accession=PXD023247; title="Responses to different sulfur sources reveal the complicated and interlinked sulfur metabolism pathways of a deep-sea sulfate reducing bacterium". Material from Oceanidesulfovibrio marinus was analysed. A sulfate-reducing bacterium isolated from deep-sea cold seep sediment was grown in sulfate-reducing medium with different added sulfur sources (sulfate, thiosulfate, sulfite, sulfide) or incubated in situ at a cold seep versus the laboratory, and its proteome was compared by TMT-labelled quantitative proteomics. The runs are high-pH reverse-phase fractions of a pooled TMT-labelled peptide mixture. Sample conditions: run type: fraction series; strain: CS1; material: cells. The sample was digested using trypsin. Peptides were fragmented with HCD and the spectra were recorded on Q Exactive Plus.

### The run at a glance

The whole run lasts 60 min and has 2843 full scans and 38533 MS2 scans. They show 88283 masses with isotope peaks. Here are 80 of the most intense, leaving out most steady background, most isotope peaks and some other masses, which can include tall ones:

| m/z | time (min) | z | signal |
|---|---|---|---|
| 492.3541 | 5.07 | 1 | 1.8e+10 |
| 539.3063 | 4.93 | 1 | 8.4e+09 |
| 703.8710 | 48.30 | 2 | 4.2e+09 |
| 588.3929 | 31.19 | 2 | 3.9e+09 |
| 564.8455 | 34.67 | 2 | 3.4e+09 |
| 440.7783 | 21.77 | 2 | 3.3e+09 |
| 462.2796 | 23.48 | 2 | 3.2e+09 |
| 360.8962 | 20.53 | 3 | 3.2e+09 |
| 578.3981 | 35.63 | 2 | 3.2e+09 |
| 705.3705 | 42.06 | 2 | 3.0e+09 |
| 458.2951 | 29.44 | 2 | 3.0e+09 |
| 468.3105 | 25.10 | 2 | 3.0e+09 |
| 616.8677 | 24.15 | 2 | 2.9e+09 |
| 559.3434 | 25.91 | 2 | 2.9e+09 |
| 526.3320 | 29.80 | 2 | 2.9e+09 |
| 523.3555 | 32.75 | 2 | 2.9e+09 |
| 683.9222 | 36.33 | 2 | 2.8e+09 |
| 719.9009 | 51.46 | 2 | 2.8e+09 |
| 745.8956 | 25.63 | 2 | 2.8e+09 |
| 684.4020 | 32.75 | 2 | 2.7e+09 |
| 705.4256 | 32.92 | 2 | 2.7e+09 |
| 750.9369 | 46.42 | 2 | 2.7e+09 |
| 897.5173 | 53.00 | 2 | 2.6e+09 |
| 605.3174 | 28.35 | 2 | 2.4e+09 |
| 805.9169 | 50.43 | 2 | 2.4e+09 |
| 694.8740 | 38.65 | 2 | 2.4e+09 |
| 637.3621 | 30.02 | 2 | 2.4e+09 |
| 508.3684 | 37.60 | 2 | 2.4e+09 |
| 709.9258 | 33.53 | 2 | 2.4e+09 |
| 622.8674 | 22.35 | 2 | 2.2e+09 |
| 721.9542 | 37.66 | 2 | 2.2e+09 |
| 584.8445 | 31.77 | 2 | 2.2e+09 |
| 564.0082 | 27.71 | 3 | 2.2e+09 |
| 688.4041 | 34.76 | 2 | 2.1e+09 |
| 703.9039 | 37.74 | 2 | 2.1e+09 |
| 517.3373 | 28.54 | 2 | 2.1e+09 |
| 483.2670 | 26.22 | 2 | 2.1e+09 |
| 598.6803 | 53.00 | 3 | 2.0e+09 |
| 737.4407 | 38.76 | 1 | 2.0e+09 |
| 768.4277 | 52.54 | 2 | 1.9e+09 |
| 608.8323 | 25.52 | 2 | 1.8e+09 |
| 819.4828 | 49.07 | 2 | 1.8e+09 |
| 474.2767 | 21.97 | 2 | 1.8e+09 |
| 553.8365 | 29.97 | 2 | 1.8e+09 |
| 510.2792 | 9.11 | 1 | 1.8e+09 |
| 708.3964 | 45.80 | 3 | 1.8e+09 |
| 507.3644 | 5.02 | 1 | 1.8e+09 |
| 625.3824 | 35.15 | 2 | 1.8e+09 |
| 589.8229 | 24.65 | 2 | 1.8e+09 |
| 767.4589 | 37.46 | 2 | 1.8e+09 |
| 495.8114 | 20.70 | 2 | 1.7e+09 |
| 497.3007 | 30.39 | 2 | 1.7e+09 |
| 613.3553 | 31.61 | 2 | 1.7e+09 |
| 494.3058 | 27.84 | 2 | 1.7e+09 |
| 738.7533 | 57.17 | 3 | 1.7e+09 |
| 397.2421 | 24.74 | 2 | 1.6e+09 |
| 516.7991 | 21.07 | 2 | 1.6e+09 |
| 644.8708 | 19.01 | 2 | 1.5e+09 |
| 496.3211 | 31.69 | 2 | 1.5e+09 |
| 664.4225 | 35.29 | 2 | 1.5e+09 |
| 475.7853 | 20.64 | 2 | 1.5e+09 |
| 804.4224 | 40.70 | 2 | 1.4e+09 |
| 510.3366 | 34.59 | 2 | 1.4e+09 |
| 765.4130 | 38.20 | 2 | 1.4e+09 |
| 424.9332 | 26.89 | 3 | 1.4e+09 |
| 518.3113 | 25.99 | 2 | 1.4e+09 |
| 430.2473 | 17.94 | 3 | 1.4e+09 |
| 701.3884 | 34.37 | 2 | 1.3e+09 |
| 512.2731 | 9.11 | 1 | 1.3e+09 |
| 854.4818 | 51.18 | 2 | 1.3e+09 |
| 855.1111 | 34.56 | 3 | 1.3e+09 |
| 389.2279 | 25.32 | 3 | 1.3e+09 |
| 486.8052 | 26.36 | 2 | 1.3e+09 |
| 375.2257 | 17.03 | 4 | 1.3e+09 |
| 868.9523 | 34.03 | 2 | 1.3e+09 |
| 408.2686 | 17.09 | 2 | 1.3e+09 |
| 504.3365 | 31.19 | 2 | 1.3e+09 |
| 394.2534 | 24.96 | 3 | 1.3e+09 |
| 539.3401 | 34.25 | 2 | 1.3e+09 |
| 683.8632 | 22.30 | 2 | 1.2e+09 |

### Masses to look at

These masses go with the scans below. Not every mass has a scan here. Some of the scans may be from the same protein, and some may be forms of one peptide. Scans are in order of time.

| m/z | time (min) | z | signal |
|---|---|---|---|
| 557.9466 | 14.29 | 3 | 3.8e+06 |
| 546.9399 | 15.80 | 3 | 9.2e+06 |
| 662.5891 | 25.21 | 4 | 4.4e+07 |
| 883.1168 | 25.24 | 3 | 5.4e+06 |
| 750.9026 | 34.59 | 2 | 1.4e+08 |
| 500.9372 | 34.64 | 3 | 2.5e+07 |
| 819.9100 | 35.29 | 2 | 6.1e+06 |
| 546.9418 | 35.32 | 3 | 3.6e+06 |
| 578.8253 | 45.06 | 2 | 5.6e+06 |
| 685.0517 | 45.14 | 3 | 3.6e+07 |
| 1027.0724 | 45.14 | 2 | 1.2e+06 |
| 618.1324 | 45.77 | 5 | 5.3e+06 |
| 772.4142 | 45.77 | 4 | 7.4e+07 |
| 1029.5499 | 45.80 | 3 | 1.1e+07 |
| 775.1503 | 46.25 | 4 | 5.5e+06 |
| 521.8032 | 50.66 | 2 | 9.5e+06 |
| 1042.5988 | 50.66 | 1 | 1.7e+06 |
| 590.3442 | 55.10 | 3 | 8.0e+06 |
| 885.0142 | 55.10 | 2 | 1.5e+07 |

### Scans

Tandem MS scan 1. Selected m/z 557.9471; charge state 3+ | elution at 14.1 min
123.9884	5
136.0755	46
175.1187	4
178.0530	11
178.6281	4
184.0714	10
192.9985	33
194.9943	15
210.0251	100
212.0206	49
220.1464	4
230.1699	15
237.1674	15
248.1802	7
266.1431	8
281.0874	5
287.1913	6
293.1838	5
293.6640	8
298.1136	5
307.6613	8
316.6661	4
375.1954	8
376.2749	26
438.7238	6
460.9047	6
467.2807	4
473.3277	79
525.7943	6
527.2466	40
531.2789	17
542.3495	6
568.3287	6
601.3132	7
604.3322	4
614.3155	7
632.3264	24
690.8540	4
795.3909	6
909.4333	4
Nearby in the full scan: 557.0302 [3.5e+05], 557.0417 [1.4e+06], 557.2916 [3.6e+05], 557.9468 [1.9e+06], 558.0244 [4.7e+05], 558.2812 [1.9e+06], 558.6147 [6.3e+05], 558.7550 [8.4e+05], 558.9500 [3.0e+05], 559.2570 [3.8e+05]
Suggested sequence: none found

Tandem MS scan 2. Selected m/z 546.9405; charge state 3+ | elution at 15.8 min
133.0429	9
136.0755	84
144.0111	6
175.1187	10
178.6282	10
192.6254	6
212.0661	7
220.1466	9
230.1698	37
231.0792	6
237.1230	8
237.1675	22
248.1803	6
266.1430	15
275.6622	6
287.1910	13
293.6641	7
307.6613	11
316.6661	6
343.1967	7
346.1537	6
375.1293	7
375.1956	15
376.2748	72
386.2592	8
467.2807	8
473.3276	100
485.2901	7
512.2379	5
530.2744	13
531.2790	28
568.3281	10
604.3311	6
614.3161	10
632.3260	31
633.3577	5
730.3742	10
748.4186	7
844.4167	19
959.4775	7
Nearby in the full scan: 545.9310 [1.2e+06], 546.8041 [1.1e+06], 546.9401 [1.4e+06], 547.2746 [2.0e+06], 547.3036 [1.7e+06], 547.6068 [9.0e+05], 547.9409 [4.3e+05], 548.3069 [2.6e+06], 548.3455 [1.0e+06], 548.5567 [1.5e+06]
Suggested sequence: (+229.16)-GPM(+15.99)TYNN(-17.03)C(+57.02)PK(+229.16)
Estimated confidence: possible
Alternatives: (+229.16)-GPM(+15.99)TYN(-17.03)NC(+57.02)PK(+229.16) (unlikely)
Ion assignments (top candidate): 473.33 (y2) | 136.08 (imm Y) | 376.27 (y1) | 230.17 (whole tag) | 632.33 (b4) | 531.28 (b3) | 237.17 (y2++) | 844.42 (y5) | 287.19 (b1) | 568.33 (b4-CH4SO) | 730.37 (y4) | 614.32 (b4-H2O) | 133.04 (imm C(cam)) | 467.28 (b3-CH4SO) | 212.07 (internal NN(-17.03)) | 375.13 (internal YNN(-17.03)) | 604.33 (a4) | 633.36 (y3)

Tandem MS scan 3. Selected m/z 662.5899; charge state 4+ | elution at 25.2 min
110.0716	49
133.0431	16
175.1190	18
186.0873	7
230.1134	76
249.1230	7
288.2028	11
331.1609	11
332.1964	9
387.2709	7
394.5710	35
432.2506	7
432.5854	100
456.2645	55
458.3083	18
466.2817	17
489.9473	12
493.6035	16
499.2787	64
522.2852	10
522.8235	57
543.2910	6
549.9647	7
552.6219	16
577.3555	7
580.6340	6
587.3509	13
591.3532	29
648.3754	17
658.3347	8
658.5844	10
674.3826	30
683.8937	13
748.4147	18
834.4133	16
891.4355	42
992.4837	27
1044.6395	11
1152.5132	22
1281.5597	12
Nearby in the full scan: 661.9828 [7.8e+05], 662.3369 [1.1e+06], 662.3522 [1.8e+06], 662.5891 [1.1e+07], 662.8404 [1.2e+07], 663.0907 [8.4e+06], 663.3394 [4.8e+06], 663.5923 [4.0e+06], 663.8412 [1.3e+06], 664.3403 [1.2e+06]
Suggested sequence: (+229.16)-RPSVVYLHNAEC(+57.02)TGC(+57.02)SEAVLR
Estimated confidence: confident
Ion assignments: 432.59 (b9+++) | 499.28 (b11+++) | 522.82 (b7++) | 456.26 (b10+++) | 110.07 (imm H) | 891.44 (y8) | 394.57 (b8+++) | 674.38 (y6) | 591.35 (b8++) | 992.48 (y9) | 1152.51 (y10) | 458.31 (y4) | 748.41 (b11++) | 175.12 (y1) | 466.28 (b6++) | 648.38 (b9++) | 552.62 (b12+++) | 834.41 (y7) | 133.04 (imm C(cam)) | 683.89 (b10++) | 587.35 (y5) | 1281.56 (y11) | 288.20 (y2) | 1044.64 (b7) | 658.58 (precursor-NH3++++ isotope) | 658.33 (precursor-NH3++++) | 186.09 (internal NA) | 387.27 (y3)

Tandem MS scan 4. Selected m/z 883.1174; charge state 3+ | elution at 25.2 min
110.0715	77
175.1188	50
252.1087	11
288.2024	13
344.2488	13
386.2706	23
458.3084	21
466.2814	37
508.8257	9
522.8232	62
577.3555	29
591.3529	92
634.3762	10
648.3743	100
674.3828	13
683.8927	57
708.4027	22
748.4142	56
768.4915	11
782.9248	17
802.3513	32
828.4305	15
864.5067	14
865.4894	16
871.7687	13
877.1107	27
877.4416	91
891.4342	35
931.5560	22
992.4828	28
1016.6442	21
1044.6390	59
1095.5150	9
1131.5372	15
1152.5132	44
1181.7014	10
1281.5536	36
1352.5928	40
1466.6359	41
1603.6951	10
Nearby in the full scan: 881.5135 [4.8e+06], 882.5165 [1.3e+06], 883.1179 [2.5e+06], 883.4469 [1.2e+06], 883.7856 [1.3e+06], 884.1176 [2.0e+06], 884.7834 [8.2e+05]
Same neutral mass as scan 3, at another charge and at about the same time. Shared peaks include scan 3's y1, y2, y4, y6, y8, y9, y10 and y11.
Suggested sequence: (+229.16)-RPSVVYLHNAEC(+57.02)TGC(+57.02)SEAVLR
Estimated confidence: confident
Ion assignments: 648.37 (b9++) | 591.35 (b8++) | 877.44 (precursor-NH3+++) | 110.07 (imm H) | 522.82 (b7++) | 1044.64 (b7) | 683.89 (b10++) | 748.41 (b11++) | 175.12 (y1) | 1152.51 (y10) | 1466.64 (y13) | 1352.59 (y12) | 466.28 (b6++) | 1281.55 (y11) | 891.43 (y8) | 802.35 (y14++) | 992.48 (y9) | 877.11 (precursor-H2O+++) | 386.27 (b1) | 931.56 (b6) | 1016.64 (a7) | 458.31 (y4) | 828.43 (b12++) | 1131.54 (y20++) | 288.20 (y2) | 674.38 (y6) | 768.49 (b5) | 252.11 (internal HN) | 1603.70 (y14) | 1181.70 (b8) | 1095.52 (b17++)

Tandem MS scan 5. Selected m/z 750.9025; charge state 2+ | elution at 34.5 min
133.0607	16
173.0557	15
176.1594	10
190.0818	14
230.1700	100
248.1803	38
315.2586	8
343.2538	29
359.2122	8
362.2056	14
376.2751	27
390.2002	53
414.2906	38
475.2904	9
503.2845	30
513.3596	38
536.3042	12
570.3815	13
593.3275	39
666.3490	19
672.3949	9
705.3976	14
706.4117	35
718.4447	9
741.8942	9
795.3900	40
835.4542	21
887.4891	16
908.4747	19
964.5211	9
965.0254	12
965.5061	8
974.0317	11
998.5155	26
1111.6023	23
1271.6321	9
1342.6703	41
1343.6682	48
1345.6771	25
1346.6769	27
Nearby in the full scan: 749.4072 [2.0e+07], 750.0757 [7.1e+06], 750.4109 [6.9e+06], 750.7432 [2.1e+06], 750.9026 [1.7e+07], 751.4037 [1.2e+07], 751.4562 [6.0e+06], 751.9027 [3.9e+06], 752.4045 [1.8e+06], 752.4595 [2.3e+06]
Suggested sequence: (+229.16)-C(+57.02)LYELGC(+57.02)K(+229.16)
Estimated confidence: confident
Ion assignments: 230.17 (whole tag) | 390.20 (b1) | 795.39 (b4) | 593.33 (y3) | 706.41 (y4) | 503.28 (b2) | 376.28 (y1) | 998.52 (y6) | 1111.60 (y7) | 835.45 (y5) | 666.35 (b3) | 908.47 (b5) | 362.21 (a1) | 536.30 (y2) | 475.29 (a2) | 741.89 (precursor-H2O++)

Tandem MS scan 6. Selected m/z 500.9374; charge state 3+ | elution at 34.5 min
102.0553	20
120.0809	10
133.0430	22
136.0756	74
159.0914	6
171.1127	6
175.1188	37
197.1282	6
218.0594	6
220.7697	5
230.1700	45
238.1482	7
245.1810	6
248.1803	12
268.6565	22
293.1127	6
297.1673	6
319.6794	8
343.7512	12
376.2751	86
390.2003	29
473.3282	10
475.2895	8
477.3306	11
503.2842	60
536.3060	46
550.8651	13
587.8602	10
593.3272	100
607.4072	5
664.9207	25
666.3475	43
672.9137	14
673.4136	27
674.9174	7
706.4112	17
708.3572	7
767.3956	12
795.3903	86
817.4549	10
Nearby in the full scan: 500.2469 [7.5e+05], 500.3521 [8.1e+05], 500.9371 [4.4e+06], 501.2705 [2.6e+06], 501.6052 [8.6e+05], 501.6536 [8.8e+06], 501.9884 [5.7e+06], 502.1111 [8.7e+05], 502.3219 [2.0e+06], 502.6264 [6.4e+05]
The same neutral mass as scan 5, in a different charge state and at about the same time. The peaks in common include that scan's b1, b2, b3, b4, y1, y2, y3 and y4.
Suggested sequence: (+229.16)-C(+57.02)LYELGC(+57.02)K(+229.16)
Estimated confidence: confident
Ion assignments: 593.33 (y3) | 376.28 (y1) | 795.39 (b4) | 136.08 (imm Y) | 503.28 (b2) | 536.31 (y2) | 230.17 (whole tag) | 666.35 (b3) | 390.20 (b1) | 268.66 (y2++) | 133.04 (imm C(cam)) | 102.06 (imm E) | 706.41 (y4) | 767.40 (a4) | 475.29 (a2) | 297.17 (y3++) | 293.11 (internal YE) | 171.11 (internal LG) | 218.06 (internal GC(+57.02))

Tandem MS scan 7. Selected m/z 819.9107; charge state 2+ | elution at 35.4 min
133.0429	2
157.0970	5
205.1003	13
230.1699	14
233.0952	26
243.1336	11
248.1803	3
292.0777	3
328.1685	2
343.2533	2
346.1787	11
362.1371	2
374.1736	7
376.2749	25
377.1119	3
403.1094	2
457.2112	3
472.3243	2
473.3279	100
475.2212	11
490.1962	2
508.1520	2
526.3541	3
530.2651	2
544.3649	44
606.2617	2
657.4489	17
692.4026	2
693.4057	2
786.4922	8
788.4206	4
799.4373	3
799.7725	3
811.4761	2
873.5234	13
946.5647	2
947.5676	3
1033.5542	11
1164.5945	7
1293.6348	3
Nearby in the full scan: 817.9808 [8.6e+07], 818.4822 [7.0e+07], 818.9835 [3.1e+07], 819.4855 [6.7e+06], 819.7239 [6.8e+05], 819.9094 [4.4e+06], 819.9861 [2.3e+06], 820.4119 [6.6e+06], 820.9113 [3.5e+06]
Suggested sequence: TMLEMC(+57.02)SEIAPK(+229.16)
Estimated confidence: confident
Ion assignments: 473.33 (y2) | 544.36 (y3) | 233.10 (b2) | 376.27 (y1) | 657.45 (y4) | 230.17 (whole tag) | 873.52 (y6) | 205.10 (a2) | 243.13 (internal LE) | 475.22 (b4) | 1033.55 (y7) | 346.18 (b3) | 786.49 (y5) | 1164.59 (y8) | 374.17 (internal MLE) | 457.21 (b4-H2O) | 292.08 (internal MC(+57.02)) | 526.35 (y3-H2O) | 377.11 (internal C(+57.02)SE) | 1293.63 (y9) | 606.26 (b5) | 133.04 (imm C(cam)) | 508.15 (internal EMC(+57.02)S) | 328.17 (b3-H2O) | 490.20 (internal C(+57.02)SEI)

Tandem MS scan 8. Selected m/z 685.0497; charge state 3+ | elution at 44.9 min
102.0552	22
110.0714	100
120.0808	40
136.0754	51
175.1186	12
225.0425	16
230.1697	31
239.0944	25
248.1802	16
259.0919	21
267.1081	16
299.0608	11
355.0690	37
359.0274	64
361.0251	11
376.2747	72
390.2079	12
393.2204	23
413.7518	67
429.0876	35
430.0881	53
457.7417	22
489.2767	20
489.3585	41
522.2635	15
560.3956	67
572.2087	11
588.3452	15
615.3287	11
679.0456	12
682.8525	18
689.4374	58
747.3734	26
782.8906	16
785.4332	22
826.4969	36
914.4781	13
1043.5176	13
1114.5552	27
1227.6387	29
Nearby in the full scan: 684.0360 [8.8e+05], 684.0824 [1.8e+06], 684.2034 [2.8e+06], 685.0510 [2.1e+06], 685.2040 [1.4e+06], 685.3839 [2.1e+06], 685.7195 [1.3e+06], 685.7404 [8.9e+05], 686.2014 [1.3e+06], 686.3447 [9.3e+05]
Suggested sequence: (+229.16)-AGAGEAVEEALHEAIK(+229.16)
Estimated confidence: confident
Ion assignments: 110.07 (imm H) | 376.27 (y1) | 413.75 (y5++) | 560.40 (y3) | 689.44 (y4) | 489.36 (y2) | 826.50 (y5) | 230.17 (whole tag) | 1227.64 (b11) | 1114.56 (b10) | 747.37 (b13++) | 785.43 (b7) | 102.06 (imm E) | 259.09 (internal EE) | 682.85 (b12++) | 782.89 (b14++) | 267.11 (internal HE) | 914.48 (b8) | 1043.52 (b9) | 679.05 (precursor-H2O+++) | 615.33 (b5)

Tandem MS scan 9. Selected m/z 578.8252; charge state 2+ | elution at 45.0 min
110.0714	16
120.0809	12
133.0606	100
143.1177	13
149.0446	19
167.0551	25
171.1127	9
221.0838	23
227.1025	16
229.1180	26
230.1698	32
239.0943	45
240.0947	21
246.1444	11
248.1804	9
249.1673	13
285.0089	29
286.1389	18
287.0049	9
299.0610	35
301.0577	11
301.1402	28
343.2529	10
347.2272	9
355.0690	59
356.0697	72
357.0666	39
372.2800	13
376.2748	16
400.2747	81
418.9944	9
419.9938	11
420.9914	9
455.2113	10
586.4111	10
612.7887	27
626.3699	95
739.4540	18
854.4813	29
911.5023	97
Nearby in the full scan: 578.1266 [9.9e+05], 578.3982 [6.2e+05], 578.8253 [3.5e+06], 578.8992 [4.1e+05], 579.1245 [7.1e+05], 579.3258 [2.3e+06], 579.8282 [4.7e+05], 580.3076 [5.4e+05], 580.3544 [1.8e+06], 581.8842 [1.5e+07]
Suggested sequence: (+229.16)-GLPELDGLN
Estimated confidence: confident
Ion assignments: 133.06 (y1) | 911.50 (b7) | 626.37 (b4) | 400.27 (b2) | 230.17 (whole tag) | 854.48 (b6) | 229.12 (y2-NH3) | 286.14 (y3-NH3) | 739.45 (b5) | 227.10 (internal PE) | 143.12 (internal GL-CO) | 372.28 (a2) | 246.14 (y2) | 455.21 (internal PELD) | 171.11 (internal GL)

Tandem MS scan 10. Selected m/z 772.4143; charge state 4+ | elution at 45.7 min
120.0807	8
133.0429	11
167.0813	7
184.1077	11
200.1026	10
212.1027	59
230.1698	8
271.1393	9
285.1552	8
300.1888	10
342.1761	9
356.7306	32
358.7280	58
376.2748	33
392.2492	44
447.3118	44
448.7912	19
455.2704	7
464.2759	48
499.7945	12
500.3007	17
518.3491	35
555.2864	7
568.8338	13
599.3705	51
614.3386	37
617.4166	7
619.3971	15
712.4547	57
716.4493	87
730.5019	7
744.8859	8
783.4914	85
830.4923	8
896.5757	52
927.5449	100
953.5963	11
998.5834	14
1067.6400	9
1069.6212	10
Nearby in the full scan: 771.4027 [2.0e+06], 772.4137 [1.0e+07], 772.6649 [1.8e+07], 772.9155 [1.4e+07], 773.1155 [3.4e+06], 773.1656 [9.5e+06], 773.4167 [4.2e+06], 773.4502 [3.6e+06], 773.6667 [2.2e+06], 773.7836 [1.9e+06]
Suggested sequence: (+229.16)-AQAVIAIGNC(+57.02)AC(+57.02)FGGVQAAAPNPTAAK(+229.16)
Estimated confidence: confident
Ion assignments: 927.54 (y7) | 716.45 (y5) | 783.49 (b6) | 212.10 (internal PN) | 358.73 (y5++) | 712.45 (b5) | 896.58 (b7) | 599.37 (b4) | 464.28 (y7++) | 447.31 (y2) | 518.35 (y3) | 376.27 (y1) | 500.30 (b3) | 619.40 (y4) | 998.58 (y8) | 499.79 (y8++) | 953.60 (b8) | 184.11 (internal PN-CO) | 133.04 (imm C(cam)) | 200.10 (internal QA) | 1069.62 (y9) | 271.14 (internal QAA) | 1067.64 (b9) | 342.18 (internal GGVQ) | 830.49 (y6) | 120.08 (imm F) | 285.16 (internal IGN) | 230.17 (whole tag) | 455.27 (y7-H2O++)

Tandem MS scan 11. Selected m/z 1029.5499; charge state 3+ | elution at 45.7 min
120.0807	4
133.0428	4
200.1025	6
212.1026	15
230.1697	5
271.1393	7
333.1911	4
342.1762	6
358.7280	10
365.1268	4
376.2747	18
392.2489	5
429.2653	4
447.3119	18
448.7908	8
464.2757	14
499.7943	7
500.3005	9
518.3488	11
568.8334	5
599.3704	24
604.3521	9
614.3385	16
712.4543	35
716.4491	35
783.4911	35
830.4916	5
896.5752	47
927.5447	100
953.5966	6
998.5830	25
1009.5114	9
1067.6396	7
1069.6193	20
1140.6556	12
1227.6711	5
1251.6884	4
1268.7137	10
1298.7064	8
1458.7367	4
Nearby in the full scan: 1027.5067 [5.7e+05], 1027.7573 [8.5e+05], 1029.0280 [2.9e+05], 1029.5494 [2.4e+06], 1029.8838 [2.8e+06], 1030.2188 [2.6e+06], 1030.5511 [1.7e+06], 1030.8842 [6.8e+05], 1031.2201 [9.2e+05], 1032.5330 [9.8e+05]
Same neutral mass as scan 10, at another charge and at about the same time. Recurring here: scan 10's y5, y5++, y6, y7, y7++, y8, y8++ and y9.
Suggested sequence: (+229.16)-AQAVIAIGNC(+57.02)AC(+57.02)FGGVQAAAPNPTAAK(+229.16)
Estimated confidence: confident
Ion assignments: 927.54 (y7) | 896.58 (b7) | 783.49 (b6) | 716.45 (y5) | 712.45 (b5) | 998.58 (y8) | 599.37 (b4) | 1069.62 (y9) | 447.31 (y2) | 376.27 (y1) | 212.10 (internal PN) | 464.28 (y7++) | 1140.66 (y10) | 518.35 (y3) | 358.73 (y5++) | 1268.71 (y11) | 500.30 (b3) | 1298.71 (b11) | 1067.64 (b9) | 499.79 (y8++) | 271.14 (internal QAA) | 342.18 (internal GGVQ) | 953.60 (b8) | 200.10 (internal QA) | 1227.67 (b10) | 230.17 (whole tag) | 830.49 (y6) | 1458.74 (b12) | 133.04 (imm C(cam)) | 365.13 (internal C(+57.02)FG) | 429.27 (b2) | 1251.69 (y11-NH3) | 120.08 (imm F)

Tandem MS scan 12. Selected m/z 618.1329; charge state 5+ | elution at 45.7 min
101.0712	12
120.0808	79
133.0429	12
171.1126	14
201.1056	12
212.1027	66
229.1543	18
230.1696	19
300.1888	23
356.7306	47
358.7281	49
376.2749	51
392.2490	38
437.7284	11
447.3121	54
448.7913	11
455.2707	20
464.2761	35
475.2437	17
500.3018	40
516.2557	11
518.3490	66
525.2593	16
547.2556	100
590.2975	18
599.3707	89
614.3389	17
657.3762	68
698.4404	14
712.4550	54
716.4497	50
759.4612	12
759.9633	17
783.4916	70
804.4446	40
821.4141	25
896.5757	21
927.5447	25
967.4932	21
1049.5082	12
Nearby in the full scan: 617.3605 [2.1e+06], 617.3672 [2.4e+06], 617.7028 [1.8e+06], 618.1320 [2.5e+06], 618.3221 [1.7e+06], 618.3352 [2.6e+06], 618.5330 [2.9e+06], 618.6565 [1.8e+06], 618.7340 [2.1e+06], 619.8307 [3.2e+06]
Same neutral mass as scan 10, at another charge and at about the same time. Recurring here: scan 10's b7, y1, y2, y3, y5, y5++, y7 and y7++.
Suggested sequence: (+229.16)-AQAVIAIGNC(+57.02)AC(+57.02)FGGVQAAAPNPTAAK(+229.16)
Estimated confidence: probable
Ion assignments: 599.37 (b4) | 120.08 (imm F) | 783.49 (b6) | 212.10 (internal PN) | 518.35 (y3) | 447.31 (y2) | 712.46 (b5) | 376.27 (y1) | 716.45 (y5) | 358.73 (y5++) | 500.30 (b3) | 464.28 (y7++) | 927.54 (y7) | 896.58 (b7) | 455.27 (y7-H2O++) | 230.17 (whole tag) | 698.44 (y5-H2O) | 171.11 (internal AV) | 101.07 (imm Q) | 133.04 (imm C(cam))

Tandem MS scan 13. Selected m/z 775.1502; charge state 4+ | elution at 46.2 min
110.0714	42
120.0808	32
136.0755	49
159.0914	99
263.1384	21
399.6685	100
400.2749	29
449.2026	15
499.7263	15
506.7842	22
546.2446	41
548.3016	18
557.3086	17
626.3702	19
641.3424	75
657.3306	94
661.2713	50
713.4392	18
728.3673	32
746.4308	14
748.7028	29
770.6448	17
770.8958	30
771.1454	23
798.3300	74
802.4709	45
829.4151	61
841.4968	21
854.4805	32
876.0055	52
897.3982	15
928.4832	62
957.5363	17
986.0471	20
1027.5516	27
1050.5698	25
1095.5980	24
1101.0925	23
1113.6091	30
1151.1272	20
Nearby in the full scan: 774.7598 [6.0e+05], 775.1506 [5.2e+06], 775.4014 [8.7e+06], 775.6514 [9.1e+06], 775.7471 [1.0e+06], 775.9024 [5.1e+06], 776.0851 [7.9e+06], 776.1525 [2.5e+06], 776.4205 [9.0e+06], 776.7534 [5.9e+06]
Compared with scan 9, this peptide measures about 1940.94 Da heavier. Shared peaks include that scan's b2, b4 and b6.
Suggested sequence: (+229.16)-GLPELDGLNRPVLFYGETVHDNC(+57.02)PR
Estimated confidence: confident
Ion assignments: 399.67 (y6++) | 798.33 (y6) | 876.01 (b14++) | 661.27 (y5) | 136.08 (imm Y) | 802.47 (b13++) | 110.07 (imm H) | 546.24 (y4) | 854.48 (b6) | 120.08 (imm F) | 770.90 (precursor-NH3++++) | 748.70 (y19+++) | 400.27 (b2) | 1050.57 (b17++) | 1101.09 (b18++) | 771.15 (precursor-NH3++++ isotope) | 986.05 (b16++) | 626.37 (b4) | 770.64 (precursor-H2O++++) | 957.54 (b15++) | 897.40 (y7) | 449.20 (y7++) | 499.73 (y8++)
Probable second peptide in the scan: (+229.16)-ILDAAQNGTWVVTAPAAGGER, 3+, precursor 776.09. Ions: 657.33 (y7) | 713.44 (b5) | 728.37 (y8) | 829.42 (y9) | 841.50 (b6) | 928.48 (y10) | 1027.55 (y11) | 1113.61 (b9)

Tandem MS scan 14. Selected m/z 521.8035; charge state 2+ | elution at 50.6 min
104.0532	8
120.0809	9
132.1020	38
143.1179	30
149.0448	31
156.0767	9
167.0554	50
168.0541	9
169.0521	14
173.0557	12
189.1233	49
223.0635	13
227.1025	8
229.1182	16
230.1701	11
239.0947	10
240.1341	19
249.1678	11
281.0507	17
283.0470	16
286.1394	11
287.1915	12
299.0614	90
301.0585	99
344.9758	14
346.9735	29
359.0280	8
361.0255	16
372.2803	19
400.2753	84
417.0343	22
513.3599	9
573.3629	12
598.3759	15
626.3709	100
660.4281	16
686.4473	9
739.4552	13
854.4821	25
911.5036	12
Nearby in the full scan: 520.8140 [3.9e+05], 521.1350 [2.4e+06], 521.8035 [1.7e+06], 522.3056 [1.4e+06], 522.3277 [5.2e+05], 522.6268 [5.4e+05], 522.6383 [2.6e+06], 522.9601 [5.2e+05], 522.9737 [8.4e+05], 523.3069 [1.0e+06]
Relative to scan 9, the neutral mass is about 114.04 Da lighter. The peaks in common include that scan's b2, b4, b5, b6 and b7. Moved by the same mass: that scan's y2 to 132.10 (y1 here).
Suggested sequence: (+229.16)-GLPELDGL
Estimated confidence: confident
Ion assignments: 626.37 (b4) | 400.28 (b2) | 189.12 (y2) | 132.10 (y1) | 854.48 (b6) | 372.28 (a2) | 598.38 (a4) | 739.46 (b5) | 911.50 (b7) | 287.19 (b1) | 286.14 (y3-H2O) | 230.17 (whole tag)

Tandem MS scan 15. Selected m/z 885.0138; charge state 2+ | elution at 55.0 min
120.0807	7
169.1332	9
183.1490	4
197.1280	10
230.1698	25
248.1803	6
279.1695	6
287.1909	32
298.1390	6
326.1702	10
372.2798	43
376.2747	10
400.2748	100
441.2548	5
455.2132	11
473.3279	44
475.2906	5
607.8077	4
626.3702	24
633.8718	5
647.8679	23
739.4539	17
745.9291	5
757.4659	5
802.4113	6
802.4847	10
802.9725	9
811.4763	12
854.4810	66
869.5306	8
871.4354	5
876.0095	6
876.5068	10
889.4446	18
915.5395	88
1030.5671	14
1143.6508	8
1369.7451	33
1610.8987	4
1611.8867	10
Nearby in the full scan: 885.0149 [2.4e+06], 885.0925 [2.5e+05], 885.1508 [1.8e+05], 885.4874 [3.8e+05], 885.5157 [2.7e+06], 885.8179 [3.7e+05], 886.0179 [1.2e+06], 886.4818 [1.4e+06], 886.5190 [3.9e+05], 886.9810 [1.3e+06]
Relative to scan 9, this peptide measures about 612.38 Da heavier. Recurring here: scan 9's b2, b4, b5 and b6.
Suggested sequence: (+229.16)-GLPELDGLNRPVLF
Estimated confidence: confident
Ion assignments: 400.27 (b2) | 915.54 (y8) | 854.48 (b6) | 372.28 (a2) | 1369.75 (y12) | 287.19 (b1) | 230.17 (whole tag) | 626.37 (b4) | 647.87 (b10++) | 739.45 (b5) | 1030.57 (y9) | 455.21 (internal PELD) | 197.13 (internal PV) | 876.51 (precursor-H2O++ isotope) | 169.13 (internal PV-CO) | 1143.65 (y10) | 120.08 (imm F) | 876.01 (precursor-H2O++) | 279.17 (y2) | 745.93 (b12++) | 441.25 (internal GLNR) | 475.29 (y4)

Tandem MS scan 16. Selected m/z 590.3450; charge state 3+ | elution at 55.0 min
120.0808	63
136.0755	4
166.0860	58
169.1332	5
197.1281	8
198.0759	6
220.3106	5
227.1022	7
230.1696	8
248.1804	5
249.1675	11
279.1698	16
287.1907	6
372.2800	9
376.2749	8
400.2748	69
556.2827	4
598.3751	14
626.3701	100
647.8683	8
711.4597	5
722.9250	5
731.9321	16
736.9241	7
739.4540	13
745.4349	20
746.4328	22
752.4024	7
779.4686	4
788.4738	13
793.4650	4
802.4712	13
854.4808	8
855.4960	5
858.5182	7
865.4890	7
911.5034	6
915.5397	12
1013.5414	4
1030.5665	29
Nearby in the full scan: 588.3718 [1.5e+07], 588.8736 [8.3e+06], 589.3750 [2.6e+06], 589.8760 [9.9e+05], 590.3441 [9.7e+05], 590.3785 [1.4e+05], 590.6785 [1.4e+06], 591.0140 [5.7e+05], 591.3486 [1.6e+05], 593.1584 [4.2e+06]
Same neutral mass as scan 15, in a different charge state and at about the same time. Shared peaks include scan 15's b2, b4, b5, b6, b10++, y2, y8 and y9.
Suggested sequence: (+229.16)-GLPELDGLNRPVLF
Estimated confidence: confident
Ion assignments: 626.37 (b4) | 400.27 (b2) | 120.08 (imm F) | 166.09 (y1) | 1030.57 (y9) | 745.43 (y6) | 279.17 (y2) | 598.38 (a4) | 739.45 (b5) | 802.47 (b13++) | 915.54 (y8) | 372.28 (a2) | 230.17 (whole tag) | 647.87 (b10++) | 854.48 (b6) | 197.13 (internal PV) | 736.92 (b12-H2O++) | 858.52 (y7) | 227.10 (internal PE) | 287.19 (b1) | 911.50 (b7) | 169.13 (internal PV-CO) | 711.46 (a5) | 1013.54 (y9-NH3) | 793.47 (b13-H2O++)

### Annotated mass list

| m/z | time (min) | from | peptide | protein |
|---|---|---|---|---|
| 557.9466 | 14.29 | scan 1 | unknown | - |
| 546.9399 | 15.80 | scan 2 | (+229.16)-GPM(+15.99)TYNN(-17.03)C(+57.02)PK(+229.16) (uncertain) | cytochrome-c3 hydrogenase (A0A6P1ZIM3), if the peptide is right |
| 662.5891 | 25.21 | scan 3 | (+229.16)-RPSVVYLHNAEC(+57.02)TGC(+57.02)SEAVLR | cytochrome-c3 hydrogenase (A0A6P1ZIM3) |
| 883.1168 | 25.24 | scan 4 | (+229.16)-RPSVVYLHNAEC(+57.02)TGC(+57.02)SEAVLR | cytochrome-c3 hydrogenase (A0A6P1ZIM3) |
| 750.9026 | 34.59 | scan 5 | (+229.16)-C(+57.02)LYELGC(+57.02)K(+229.16) | cytochrome-c3 hydrogenase (A0A6P1ZIM3) |
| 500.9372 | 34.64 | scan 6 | (+229.16)-C(+57.02)LYELGC(+57.02)K(+229.16) | cytochrome-c3 hydrogenase (A0A6P1ZIM3) |
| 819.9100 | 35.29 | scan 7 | TMLEMC(+57.02)SEIAPK(+229.16) | cytochrome-c3 hydrogenase (A0A6P1ZIM3) |
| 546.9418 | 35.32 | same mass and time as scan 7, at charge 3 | TMLEMC(+57.02)SEIAPK(+229.16) | cytochrome-c3 hydrogenase (A0A6P1ZIM3) |
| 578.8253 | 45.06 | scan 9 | (+229.16)-GLPELDGLN | cytochrome-c3 hydrogenase (A0A6P1ZIM3) |
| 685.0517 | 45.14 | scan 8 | (+229.16)-AGAGEAVEEALHEAIK(+229.16) | cytochrome-c3 hydrogenase (A0A6P1ZIM3) |
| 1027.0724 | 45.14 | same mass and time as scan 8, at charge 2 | (+229.16)-AGAGEAVEEALHEAIK(+229.16) | cytochrome-c3 hydrogenase (A0A6P1ZIM3) |
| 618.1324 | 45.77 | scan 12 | (+229.16)-AQAVIAIGNC(+57.02)AC(+57.02)FGGVQAAAPNPTAAK(+229.16) | cytochrome-c3 hydrogenase (A0A6P1ZIM3) |
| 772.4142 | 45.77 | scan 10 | (+229.16)-AQAVIAIGNC(+57.02)AC(+57.02)FGGVQAAAPNPTAAK(+229.16) | cytochrome-c3 hydrogenase (A0A6P1ZIM3) |
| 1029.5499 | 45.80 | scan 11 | (+229.16)-AQAVIAIGNC(+57.02)AC(+57.02)FGGVQAAAPNPTAAK(+229.16) | cytochrome-c3 hydrogenase (A0A6P1ZIM3) |
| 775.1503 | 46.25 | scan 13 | (+229.16)-GLPELDGLNRPVLFYGETVHDNC(+57.02)PR | cytochrome-c3 hydrogenase (A0A6P1ZIM3) |
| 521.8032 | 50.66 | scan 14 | (+229.16)-GLPELDGL | cytochrome-c3 hydrogenase (A0A6P1ZIM3) |
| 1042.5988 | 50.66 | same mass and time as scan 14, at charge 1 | (+229.16)-GLPELDGL | cytochrome-c3 hydrogenase (A0A6P1ZIM3) |
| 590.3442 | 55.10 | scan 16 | (+229.16)-GLPELDGLNRPVLF | cytochrome-c3 hydrogenase (A0A6P1ZIM3) |
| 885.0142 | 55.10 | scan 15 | (+229.16)-GLPELDGLNRPVLF | cytochrome-c3 hydrogenase (A0A6P1ZIM3) |

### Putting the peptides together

- Scans 3, 4, 5, 6, 7, 8, 9, 10, 11, 12, 13, 14, 15 and 16: 9 peptides of cytochrome-c3 hydrogenase (DQK91_07030, A0A6P1ZIM3). These scans cover residues 56-76, 100-115, 141-179, 216-240 and 263-270 of its 314 residues. Scan 2 may belong here too.